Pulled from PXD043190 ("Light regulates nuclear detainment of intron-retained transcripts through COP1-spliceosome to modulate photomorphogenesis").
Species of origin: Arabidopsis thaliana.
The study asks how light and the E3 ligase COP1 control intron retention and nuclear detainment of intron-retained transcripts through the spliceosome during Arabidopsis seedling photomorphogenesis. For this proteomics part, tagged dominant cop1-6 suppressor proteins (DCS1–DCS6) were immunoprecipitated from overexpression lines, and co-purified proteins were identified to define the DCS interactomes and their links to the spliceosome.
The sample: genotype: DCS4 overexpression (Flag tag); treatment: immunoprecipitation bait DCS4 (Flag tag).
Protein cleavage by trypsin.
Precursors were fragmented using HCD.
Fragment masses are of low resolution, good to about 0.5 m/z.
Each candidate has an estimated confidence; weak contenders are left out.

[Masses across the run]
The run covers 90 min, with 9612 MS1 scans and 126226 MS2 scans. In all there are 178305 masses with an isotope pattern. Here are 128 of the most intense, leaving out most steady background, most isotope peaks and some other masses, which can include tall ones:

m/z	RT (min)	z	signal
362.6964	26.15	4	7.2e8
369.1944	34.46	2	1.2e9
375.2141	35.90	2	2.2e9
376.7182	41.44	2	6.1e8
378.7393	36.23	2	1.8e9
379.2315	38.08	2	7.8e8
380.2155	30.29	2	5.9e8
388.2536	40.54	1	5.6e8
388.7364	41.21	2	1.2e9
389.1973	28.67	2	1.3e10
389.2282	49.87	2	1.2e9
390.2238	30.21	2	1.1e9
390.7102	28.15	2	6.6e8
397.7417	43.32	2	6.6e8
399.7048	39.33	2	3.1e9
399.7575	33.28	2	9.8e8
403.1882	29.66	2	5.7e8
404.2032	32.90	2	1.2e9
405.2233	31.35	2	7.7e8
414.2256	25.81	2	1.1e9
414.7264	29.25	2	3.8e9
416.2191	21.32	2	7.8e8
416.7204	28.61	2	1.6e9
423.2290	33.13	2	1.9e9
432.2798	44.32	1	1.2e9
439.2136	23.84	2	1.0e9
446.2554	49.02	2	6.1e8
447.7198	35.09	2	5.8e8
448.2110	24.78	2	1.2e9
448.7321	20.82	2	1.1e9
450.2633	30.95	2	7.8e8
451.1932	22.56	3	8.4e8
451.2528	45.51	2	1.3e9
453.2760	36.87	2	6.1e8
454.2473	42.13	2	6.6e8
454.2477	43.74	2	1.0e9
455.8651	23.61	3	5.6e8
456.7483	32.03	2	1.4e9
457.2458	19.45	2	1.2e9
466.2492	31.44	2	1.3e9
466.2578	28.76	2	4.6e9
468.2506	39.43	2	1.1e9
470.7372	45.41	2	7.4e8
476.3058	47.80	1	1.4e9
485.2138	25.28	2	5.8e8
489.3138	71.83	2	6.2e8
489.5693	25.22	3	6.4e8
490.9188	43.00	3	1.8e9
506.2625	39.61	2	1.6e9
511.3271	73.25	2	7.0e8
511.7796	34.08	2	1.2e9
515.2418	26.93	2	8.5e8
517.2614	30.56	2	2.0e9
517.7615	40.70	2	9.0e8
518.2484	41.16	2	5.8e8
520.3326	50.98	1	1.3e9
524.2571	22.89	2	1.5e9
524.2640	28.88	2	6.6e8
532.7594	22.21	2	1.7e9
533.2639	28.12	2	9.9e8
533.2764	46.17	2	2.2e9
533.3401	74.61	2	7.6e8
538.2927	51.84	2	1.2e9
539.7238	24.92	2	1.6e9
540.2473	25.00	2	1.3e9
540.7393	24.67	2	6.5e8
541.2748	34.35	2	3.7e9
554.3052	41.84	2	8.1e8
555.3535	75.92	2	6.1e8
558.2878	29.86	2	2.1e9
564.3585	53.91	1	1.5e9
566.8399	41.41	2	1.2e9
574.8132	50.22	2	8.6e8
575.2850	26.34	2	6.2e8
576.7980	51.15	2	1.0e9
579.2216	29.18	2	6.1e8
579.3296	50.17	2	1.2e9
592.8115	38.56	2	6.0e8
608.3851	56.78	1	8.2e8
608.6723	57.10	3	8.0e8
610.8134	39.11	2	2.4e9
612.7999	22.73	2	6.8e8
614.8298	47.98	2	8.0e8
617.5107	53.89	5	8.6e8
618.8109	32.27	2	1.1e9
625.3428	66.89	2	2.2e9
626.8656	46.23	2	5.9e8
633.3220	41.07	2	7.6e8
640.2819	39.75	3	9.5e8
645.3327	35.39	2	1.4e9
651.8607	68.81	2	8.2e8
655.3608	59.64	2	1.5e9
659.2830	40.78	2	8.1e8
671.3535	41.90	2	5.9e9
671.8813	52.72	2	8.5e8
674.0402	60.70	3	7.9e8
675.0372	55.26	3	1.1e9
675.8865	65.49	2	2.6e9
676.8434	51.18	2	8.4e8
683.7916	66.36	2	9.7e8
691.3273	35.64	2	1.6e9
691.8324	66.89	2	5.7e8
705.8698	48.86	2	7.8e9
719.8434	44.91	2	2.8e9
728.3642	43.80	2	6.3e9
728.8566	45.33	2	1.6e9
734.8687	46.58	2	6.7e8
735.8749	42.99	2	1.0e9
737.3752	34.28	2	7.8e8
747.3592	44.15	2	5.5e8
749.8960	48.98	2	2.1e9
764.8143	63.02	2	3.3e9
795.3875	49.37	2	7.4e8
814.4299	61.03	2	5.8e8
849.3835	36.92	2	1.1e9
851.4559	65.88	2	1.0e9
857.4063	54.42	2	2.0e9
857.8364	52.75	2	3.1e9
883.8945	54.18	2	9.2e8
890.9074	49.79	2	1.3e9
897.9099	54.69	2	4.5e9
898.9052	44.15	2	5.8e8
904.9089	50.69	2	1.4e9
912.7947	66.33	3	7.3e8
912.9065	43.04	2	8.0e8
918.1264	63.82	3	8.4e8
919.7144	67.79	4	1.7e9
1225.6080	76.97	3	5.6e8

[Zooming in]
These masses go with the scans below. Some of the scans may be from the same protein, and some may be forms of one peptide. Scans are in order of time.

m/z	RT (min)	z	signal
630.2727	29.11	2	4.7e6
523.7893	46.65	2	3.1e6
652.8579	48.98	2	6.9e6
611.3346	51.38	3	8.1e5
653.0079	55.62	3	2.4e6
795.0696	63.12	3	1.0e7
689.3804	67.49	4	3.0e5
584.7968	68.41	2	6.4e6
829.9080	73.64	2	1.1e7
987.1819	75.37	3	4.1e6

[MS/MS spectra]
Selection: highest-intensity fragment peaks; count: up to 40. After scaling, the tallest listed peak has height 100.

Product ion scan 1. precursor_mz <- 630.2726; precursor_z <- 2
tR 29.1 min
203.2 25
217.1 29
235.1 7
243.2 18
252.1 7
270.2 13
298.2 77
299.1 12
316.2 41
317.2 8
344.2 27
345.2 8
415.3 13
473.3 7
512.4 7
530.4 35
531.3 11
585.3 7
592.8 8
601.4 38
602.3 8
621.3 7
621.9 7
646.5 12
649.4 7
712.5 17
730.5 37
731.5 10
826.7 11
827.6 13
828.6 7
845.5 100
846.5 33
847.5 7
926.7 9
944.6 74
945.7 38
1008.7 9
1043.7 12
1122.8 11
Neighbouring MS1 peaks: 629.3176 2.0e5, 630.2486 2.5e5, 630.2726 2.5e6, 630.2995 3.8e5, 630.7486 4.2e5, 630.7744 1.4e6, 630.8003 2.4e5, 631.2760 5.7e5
Interpreted peaks:
217.1: b2
243.2: y2
298.2: b3-H2O
316.2: b3
344.2: y3
415.3: b4
473.3: y4
530.4: y5 or b5
601.4: y6
602.3: y6 iso1
621.3: precursor-H2O^2+
712.5: b7-H2O or y7-H2O
730.5: y7 or b7
845.5: y8
846.5: y8 iso1
944.6: y9
945.7: y9 iso1
1043.7: y10
Ranking: {"DTVVDEAGETSH": "99%"}
Protein: Protein REDUCED CHLOROPLAST COVERAGE 1 (REC1, F4HS99)

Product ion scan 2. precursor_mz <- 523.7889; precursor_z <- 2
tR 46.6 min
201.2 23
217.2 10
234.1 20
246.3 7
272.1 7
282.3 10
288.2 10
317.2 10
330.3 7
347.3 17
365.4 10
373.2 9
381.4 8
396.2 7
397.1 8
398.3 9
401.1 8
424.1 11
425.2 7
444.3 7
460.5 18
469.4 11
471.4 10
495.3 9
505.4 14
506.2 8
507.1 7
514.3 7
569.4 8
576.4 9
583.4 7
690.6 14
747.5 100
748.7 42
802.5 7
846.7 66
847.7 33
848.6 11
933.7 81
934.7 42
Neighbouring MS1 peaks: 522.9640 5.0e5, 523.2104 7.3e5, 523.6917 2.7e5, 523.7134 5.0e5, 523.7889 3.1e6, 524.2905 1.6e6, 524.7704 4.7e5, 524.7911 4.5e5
Interpreted peaks:
201.2: b2
234.1: y2
282.3: b3-H2O
330.3: y3-NH3
347.3: y3
424.1: y8^2+
444.3: a5
460.5: y4
569.4: b6-H2O
690.6: y6
747.5: y7
748.7: y7 iso1
846.7: y8
847.7: y8 iso1
933.7: y9
934.7: y9 iso1
Ranking: {"LSVGDDLLSK": "99%"}
Protein: Isoleucine--tRNA ligase, cytoplasmic (At4g10320, F4JLM5)

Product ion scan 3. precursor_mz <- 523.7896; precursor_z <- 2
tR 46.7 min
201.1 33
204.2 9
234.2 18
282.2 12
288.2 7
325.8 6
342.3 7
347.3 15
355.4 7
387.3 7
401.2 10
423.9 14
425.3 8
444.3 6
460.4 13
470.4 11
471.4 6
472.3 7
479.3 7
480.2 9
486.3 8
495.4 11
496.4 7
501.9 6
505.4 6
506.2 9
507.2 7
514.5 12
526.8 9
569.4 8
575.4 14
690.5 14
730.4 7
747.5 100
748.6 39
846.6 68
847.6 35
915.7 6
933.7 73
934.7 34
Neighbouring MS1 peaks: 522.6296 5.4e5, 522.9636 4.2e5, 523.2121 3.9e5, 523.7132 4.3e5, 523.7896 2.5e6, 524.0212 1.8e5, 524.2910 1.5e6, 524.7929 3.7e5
Same precursor as scan 2 and at about the same time. Shared peaks include that scan's y2, y3, y4, y6, y7, y8, y8^2+ and y9.
Interpreted peaks:
201.1: b2
234.2: y2
282.2: b3-H2O
288.2: y5^2+
347.3: y3
423.9: y8^2+
444.3: a5
460.4: y4
472.3: b5
569.4: b6-H2O
575.4: y5
690.5: y6
730.4: y7-NH3
747.5: y7
748.6: y7 iso1
846.6: y8
847.6: y8 iso1
915.7: y9-H2O
933.7: y9
934.7: y9 iso1
Ranking: {"LSVGDDLLSK": "99%"}
Protein: Isoleucine--tRNA ligase, cytoplasmic (At4g10320, F4JLM5)

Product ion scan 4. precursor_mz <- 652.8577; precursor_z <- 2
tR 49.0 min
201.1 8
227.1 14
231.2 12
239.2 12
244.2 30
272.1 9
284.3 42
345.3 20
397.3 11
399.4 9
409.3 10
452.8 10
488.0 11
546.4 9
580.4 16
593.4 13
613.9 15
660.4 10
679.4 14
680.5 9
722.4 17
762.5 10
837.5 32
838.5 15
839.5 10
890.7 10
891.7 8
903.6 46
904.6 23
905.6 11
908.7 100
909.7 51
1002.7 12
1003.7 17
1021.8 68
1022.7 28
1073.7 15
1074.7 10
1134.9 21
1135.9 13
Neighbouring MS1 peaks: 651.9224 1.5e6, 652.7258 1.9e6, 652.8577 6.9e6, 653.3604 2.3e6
Interpreted peaks:
244.2: y2
284.3: b3
345.3: y3
397.3: b4
593.4: y5
722.4: y6
837.5: y7
838.5: y7 iso1
908.7: y8
909.7: y8 iso1
1003.7: y9-H2O
1021.8: y9
1022.7: y9 iso1
1134.9: y10
1135.9: y10 iso1
Ranking: {"AVIIADETFTPK": "99%"}
Protein: Isoleucine--tRNA ligase, cytoplasmic (At4g10320, F4JLM5)

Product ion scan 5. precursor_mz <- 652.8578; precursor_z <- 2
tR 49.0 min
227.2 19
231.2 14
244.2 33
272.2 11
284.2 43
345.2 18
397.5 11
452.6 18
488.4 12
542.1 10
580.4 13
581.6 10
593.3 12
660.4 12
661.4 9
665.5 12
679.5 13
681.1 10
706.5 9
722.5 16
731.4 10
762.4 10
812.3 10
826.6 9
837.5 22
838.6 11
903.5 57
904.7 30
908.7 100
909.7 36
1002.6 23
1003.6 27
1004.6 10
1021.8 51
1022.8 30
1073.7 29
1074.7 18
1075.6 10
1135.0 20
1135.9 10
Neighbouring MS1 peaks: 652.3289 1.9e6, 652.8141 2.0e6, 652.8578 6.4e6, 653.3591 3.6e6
The same precursor as scan 4 and at about the same time. Shared peaks include scan 4's b4, y2, y3, y5, y6, y7, y8 and y9.
Interpreted peaks:
227.2: y2-NH3
244.2: y2
284.2: b3
345.2: y3
397.5: b4
593.3: y5
722.5: y6
837.5: y7
838.6: y7 iso1
908.7: y8
909.7: y8 iso1
1003.6: y9-H2O
1004.6: y9-H2O iso1
1021.8: y9
1022.8: y9 iso1
Ranking: {"AVIIADETFTPK": "99%"}
Protein: Isoleucine--tRNA ligase, cytoplasmic (At4g10320, F4JLM5)

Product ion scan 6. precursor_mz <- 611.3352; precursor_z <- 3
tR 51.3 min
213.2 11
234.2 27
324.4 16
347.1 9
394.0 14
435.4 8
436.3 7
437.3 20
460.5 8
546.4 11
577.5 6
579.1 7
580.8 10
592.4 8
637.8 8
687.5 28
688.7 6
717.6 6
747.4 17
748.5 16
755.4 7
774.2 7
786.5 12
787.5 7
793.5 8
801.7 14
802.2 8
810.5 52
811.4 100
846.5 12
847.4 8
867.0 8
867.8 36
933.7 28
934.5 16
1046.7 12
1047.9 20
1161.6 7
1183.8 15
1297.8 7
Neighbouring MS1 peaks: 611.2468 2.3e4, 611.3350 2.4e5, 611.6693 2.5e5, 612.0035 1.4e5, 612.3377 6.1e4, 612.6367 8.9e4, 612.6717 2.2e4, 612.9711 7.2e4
Relative to scan 3, this peptide measures about 785.42 Da heavier. Recurring here: that scan's y2, y4, y7 and y8.
Interpreted peaks:
213.2: b2
234.2: y2
394.0: b7^2+
460.5: y4
592.4: y11^2+
717.6: y13^2+
747.4: y7
786.5: b7
787.5: b7 iso1
801.7: y15-H2O^2+
810.5: y15^2+
846.5: y8
847.4: y8 iso1
867.0: y16^2+
1046.7: y10
1183.8: y11
Ranking: {"VLGEHLHLSVGDDLLSK": "99%"}
Protein: Isoleucine--tRNA ligase, cytoplasmic (At4g10320, F4JLM5)

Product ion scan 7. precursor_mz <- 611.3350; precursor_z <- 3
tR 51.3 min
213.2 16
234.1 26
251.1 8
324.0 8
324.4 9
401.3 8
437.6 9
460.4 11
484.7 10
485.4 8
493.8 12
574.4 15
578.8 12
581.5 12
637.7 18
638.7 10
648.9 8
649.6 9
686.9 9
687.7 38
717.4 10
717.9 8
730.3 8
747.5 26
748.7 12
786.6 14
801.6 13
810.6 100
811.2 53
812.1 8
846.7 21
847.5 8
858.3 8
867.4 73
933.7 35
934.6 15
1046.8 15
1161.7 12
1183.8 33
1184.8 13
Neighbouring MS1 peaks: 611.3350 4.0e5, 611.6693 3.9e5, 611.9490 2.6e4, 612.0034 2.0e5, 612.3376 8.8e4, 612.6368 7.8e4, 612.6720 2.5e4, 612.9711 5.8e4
Same precursor as scan 6 and at about the same time. Shared peaks include scan 6's y4, y7, y8, y10, y11, y13^2+, y15^2+ and y16^2+.
Interpreted peaks:
213.2: b2
234.1: y2
460.4: y4
493.8: b9^2+
578.8: y16^3+
648.9: y12^2+
649.6: b6
686.9: b13^2+
717.4: y13^2+
747.5: y7
786.6: b7
801.6: y15-H2O^2+
810.6: y15^2+
846.7: y8
847.5: y8 iso1
858.3: y16-H2O^2+
867.4: y16^2+
933.7: y9
934.6: y9 iso1
1046.8: y10
1183.8: y11
1184.8: y11 iso1
Ranking: {"VLGEHLHLSVGDDLLSK": "99%"}
Protein: Isoleucine--tRNA ligase, cytoplasmic (At4g10320, F4JLM5)

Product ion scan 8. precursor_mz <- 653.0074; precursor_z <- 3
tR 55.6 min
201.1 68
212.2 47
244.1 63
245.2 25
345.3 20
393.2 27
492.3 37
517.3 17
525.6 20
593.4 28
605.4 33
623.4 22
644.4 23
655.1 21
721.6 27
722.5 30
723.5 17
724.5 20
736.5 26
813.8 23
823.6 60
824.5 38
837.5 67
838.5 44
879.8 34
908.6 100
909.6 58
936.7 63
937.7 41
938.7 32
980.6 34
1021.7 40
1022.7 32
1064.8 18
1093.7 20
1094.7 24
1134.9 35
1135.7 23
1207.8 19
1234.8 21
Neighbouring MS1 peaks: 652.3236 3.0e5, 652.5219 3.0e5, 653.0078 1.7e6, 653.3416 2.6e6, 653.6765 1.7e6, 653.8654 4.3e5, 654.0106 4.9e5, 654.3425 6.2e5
Compared with scan 5, the neutral mass is about 652.30 Da heavier. The peaks in common include that scan's y2, y3, y5, y6, y7, y8 and y9. Moved by the same mass: scan 5's b3 to 936.7 (b9 here).
Interpreted peaks:
201.1: b2
244.1: y2
345.3: y3
492.3: y4
525.6: b10^2+
593.4: y5
644.4: y12-H2O^2+ or y12-NH3^2+
721.6: y13^2+
722.5: y6
723.5: y6 iso1
724.5: b7
813.8: y15^2+
823.6: b8
824.5: b8 iso1
837.5: y7
838.5: y7 iso1
908.6: y8
909.6: y8 iso1
936.7: b9
937.7: b9 iso1
1021.7: y9
1022.7: y9 iso1
1134.9: y10
1135.7: y10 iso1
Ranking: {"SLMPSHAVIIADETFTPK": "99%"}
Protein: Isoleucine--tRNA ligase, cytoplasmic (At4g10320, F4JLM5)

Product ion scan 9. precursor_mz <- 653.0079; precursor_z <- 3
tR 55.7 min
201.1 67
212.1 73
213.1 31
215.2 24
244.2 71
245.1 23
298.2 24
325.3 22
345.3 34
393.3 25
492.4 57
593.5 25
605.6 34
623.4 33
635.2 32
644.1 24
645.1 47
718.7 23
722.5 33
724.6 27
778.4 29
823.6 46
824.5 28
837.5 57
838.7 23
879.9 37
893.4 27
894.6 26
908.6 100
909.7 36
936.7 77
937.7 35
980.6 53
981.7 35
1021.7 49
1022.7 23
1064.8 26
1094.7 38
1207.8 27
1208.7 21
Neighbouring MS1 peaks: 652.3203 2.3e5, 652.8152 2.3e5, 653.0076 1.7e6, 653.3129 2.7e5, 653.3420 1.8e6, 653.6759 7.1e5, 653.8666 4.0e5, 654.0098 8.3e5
The same precursor as scan 8 and at about the same time. Recurring here: that scan's y2, y3, y4, y5, y6, y7, y8 and y9.
Interpreted peaks:
201.1: b2
215.2: b4^2+
244.2: y2
345.3: y3
492.4: y4
593.5: y5
644.1: y12-H2O^2+
722.5: y6
724.6: b7 or b14-H2O^2+
823.6: b8
824.5: b8 iso1
837.5: y7
838.7: y7 iso1
908.6: y8
909.7: y8 iso1
936.7: b9
937.7: b9 iso1
1021.7: y9
1022.7: y9 iso1
Ranking: {"SLMPSHAVIIADETFTPK": "99%"}
Protein: Isoleucine--tRNA ligase, cytoplasmic (At4g10320, F4JLM5)

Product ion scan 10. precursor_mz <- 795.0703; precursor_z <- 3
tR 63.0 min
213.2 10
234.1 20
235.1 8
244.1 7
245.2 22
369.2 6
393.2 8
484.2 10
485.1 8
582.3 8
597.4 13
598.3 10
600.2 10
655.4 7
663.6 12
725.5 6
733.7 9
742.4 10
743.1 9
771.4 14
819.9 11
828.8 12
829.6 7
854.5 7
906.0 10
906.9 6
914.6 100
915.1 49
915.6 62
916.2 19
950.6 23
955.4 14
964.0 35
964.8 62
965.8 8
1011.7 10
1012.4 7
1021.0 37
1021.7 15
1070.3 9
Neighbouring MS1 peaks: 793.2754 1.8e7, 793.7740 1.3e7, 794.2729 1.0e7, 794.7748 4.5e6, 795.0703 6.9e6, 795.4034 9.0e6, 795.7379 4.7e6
Interpreted peaks:
245.2: y2
369.2: b3
484.2: b4
597.4: b5
663.6: b11^2+
725.5: b6
742.4: b13^2+
819.9: b15-NH3^2+ or b15-H2O^2+
828.8: b15^2+
854.5: b7
914.6: b17^2+
950.6: y18^2+ or b8-H2O
964.0: b18^2+
1011.7: b19-H2O^2+
1021.0: b19^2+
1070.3: b20^2+
Ranking: {"RPDDLKENEIDSAGDGDVLVIL": "99%"}
Protein: Isoleucine--tRNA ligase, cytoplasmic (At4g10320, F4JLM5)

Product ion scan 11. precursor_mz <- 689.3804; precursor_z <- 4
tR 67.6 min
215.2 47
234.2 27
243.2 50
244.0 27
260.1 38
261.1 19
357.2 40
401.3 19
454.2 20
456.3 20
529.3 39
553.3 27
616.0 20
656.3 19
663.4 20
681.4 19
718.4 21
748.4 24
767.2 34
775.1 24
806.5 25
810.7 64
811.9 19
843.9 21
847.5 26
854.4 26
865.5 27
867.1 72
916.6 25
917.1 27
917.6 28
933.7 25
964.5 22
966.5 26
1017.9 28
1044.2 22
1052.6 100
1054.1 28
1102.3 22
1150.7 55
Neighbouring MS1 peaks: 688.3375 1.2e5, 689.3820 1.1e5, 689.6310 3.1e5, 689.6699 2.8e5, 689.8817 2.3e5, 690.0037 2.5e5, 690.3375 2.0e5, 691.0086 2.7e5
Compared with scan 6, this peptide measures about 922.51 Da heavier. The peaks in common include that scan's y2, y15^2+ and y16^2+.
Interpreted peaks:
215.2: a2
234.2: y2
243.2: b2
357.2: b3
456.3: b4
553.3: b5
767.2: y22^3+
806.5: b8-H2O
810.7: y15^2+
867.1: y16^2+
916.6: y17^2+
933.7: y9
966.5: y18^2+
1052.6: y20^2+
Ranking: {"IENVPVATVVLGEHLHLSVGDDLLSK": "90%"}
Protein: Isoleucine--tRNA ligase, cytoplasmic (At4g10320, F4JLM5)

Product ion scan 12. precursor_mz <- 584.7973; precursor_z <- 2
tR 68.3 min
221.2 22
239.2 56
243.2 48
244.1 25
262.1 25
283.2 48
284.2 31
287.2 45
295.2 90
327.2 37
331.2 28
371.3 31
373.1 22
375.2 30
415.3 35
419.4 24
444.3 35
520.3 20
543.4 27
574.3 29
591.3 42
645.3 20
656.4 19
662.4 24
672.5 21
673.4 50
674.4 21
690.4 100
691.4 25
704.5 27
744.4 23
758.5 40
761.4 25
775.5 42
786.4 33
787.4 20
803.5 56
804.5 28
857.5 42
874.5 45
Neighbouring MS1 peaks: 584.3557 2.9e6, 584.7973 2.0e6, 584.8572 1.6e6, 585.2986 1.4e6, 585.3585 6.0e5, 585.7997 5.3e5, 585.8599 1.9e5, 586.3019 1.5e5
Interpreted peaks:
262.1: b2
295.2: y2
373.1: b3-H2O
520.3: b4
574.3: b5-NH3
591.3: b5
662.4: a6
672.5: b6-H2O
690.4: b6
691.4: b6 iso1
803.5: b7
804.5: b7 iso1
874.5: b8
Ranking: {"FNEEAVLALY": "99%"}
Protein: Isoleucine--tRNA ligase, cytoplasmic (At4g10320, F4JLM5)

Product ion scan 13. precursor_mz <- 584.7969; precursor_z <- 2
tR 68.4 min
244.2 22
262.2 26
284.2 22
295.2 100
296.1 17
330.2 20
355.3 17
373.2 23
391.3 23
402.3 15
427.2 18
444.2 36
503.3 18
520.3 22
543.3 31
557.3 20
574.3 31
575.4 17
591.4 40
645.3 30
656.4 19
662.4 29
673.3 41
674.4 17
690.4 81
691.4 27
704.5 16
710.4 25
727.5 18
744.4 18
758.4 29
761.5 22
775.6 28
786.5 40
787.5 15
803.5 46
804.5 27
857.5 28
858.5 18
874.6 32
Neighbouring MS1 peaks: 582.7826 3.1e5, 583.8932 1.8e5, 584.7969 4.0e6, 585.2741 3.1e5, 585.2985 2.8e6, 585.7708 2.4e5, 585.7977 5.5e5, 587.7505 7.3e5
Same precursor as scan 12 and at about the same time. The peaks in common include that scan's b2, b4, b5, b6, b7, b8 and y2.
Interpreted peaks:
244.2: b2-H2O
262.2: b2
295.2: y2
373.2: b3-H2O
391.3: b3
503.3: b4-NH3
520.3: b4
574.3: b5-NH3
591.4: b5
662.4: a6
673.3: b6-NH3
674.4: b6-NH3 iso1
690.4: b6
691.4: b6 iso1
786.5: b7-NH3
787.5: b7-NH3 iso1
803.5: b7
804.5: b7 iso1
857.5: b8-NH3
858.5: b8-NH3 iso1
874.6: b8
Ranking: {"FNEEAVLALY": "99%"}
Protein: Isoleucine--tRNA ligase, cytoplasmic (At4g10320, F4JLM5)

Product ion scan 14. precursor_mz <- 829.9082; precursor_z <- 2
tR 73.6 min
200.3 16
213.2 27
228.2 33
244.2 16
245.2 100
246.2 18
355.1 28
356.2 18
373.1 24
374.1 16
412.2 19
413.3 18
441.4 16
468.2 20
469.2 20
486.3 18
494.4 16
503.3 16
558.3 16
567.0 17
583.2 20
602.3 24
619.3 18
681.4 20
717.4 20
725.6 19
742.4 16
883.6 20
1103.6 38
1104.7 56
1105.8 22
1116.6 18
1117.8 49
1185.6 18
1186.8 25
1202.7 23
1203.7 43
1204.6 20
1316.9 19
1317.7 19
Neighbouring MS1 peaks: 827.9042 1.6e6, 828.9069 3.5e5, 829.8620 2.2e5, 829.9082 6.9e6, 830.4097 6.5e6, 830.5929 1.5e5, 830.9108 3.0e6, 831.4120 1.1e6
Interpreted peaks:
228.2: y2-NH3
244.2: b2
245.2: y2
355.1: b3-H2O
373.1: b3
468.2: b4-H2O
486.3: b4
583.2: b5-H2O
742.4: b7-NH3
1103.6: b11
1185.6: b12-NH3
1202.7: b12
Ranking: {"ENEIDSAGDGDVLVIL": "90%"}
Protein: Isoleucine--tRNA ligase, cytoplasmic (At4g10320, F4JLM5)

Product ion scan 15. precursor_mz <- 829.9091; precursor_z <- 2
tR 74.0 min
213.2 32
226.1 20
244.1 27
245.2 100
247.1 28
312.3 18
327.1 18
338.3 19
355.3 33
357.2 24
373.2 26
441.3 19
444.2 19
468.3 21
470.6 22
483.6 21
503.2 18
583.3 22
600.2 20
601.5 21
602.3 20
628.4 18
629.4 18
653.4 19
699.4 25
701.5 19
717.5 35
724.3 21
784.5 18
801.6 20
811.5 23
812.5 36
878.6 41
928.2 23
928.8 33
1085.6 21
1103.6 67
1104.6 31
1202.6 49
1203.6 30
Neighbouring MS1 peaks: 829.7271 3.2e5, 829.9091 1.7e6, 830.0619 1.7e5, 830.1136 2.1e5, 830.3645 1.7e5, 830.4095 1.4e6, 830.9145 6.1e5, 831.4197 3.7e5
Same precursor as scan 14 and at about the same time. The peaks in common include scan 14's b2, b3, b11, b12 and y2.
Interpreted peaks:
226.1: b2-H2O
244.1: b2
245.2: y2
355.3: b3-H2O
373.2: b3
468.3: b4-H2O
583.3: b5-H2O
601.5: b5
653.4: y6-H2O
1085.6: b11-H2O
1103.6: b11
1104.6: b11 iso1
1202.6: b12
1203.6: b12 iso1
Ranking: {"ENEIDSAGDGDVLVIL": "90%"}
Protein: Isoleucine--tRNA ligase, cytoplasmic (At4g10320, F4JLM5)

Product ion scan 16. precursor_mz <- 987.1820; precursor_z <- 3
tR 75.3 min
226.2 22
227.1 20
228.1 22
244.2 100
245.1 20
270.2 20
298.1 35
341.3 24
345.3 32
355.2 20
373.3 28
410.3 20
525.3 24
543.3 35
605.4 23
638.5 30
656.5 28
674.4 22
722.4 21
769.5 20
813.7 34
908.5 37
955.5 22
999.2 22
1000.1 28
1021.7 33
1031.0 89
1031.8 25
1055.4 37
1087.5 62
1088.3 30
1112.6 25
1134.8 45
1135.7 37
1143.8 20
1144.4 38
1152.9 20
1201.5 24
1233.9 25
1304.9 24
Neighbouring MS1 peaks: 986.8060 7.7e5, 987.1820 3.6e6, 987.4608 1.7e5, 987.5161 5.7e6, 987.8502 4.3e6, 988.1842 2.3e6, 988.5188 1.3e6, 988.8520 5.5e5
Compared with scan 9, this peptide measures about 1002.52 Da heavier. Recurring here: that scan's y2, y3, y6, y8 and y9.
Interpreted peaks:
226.2: y2-H2O
244.2: y2
345.3: y3
355.2: b4-H2O
373.3: b4
656.5: b7-H2O
674.4: b7
722.4: y6
769.5: b8-H2O
813.7: y15^2+
908.5: y8
1021.7: y9
1031.0: y19^2+
1087.5: y20^2+
1134.8: y10
1135.7: y10 iso1
1143.8: y21^2+
1233.9: y11
1304.9: y12
Ranking: {"DSIGSTLLLSSLM[+15.9949]PSHAVIIADETFTPK": "90%"}
Protein: Isoleucine--tRNA ligase, cytoplasmic (At4g10320, F4JLM5)

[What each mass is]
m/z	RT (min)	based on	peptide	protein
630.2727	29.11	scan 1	DTVVDEAGETSH	REC1
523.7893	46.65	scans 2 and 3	LSVGDDLLSK	At4g10320
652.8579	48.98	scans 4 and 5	AVIIADETFTPK	At4g10320
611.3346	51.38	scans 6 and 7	VLGEHLHLSVGDDLLSK	At4g10320
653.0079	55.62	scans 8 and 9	SLMPSHAVIIADETFTPK	At4g10320
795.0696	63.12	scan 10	RPDDLKENEIDSAGDGDVLVIL	At4g10320
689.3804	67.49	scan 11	IENVPVATVVLGEHLHLSVGDDLLSK	At4g10320
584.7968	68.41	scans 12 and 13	FNEEAVLALY	At4g10320
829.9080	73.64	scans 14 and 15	ENEIDSAGDGDVLVIL	At4g10320
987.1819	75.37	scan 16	DSIGSTLLLSSLM[+15.9949]PSHAVIIADETFTPK	At4g10320

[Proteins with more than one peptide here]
- Scans 2, 3, 4, 5, 6, 7, 8, 9, 10, 11, 12, 13, 14, 15 and 16: 9 peptides of Isoleucine--tRNA ligase, cytoplasmic (At4g10320, F4JLM5). These scans cover residues 978-999, 1062-1089, 1115-1124 and 1162-1187 of its 1190 residues.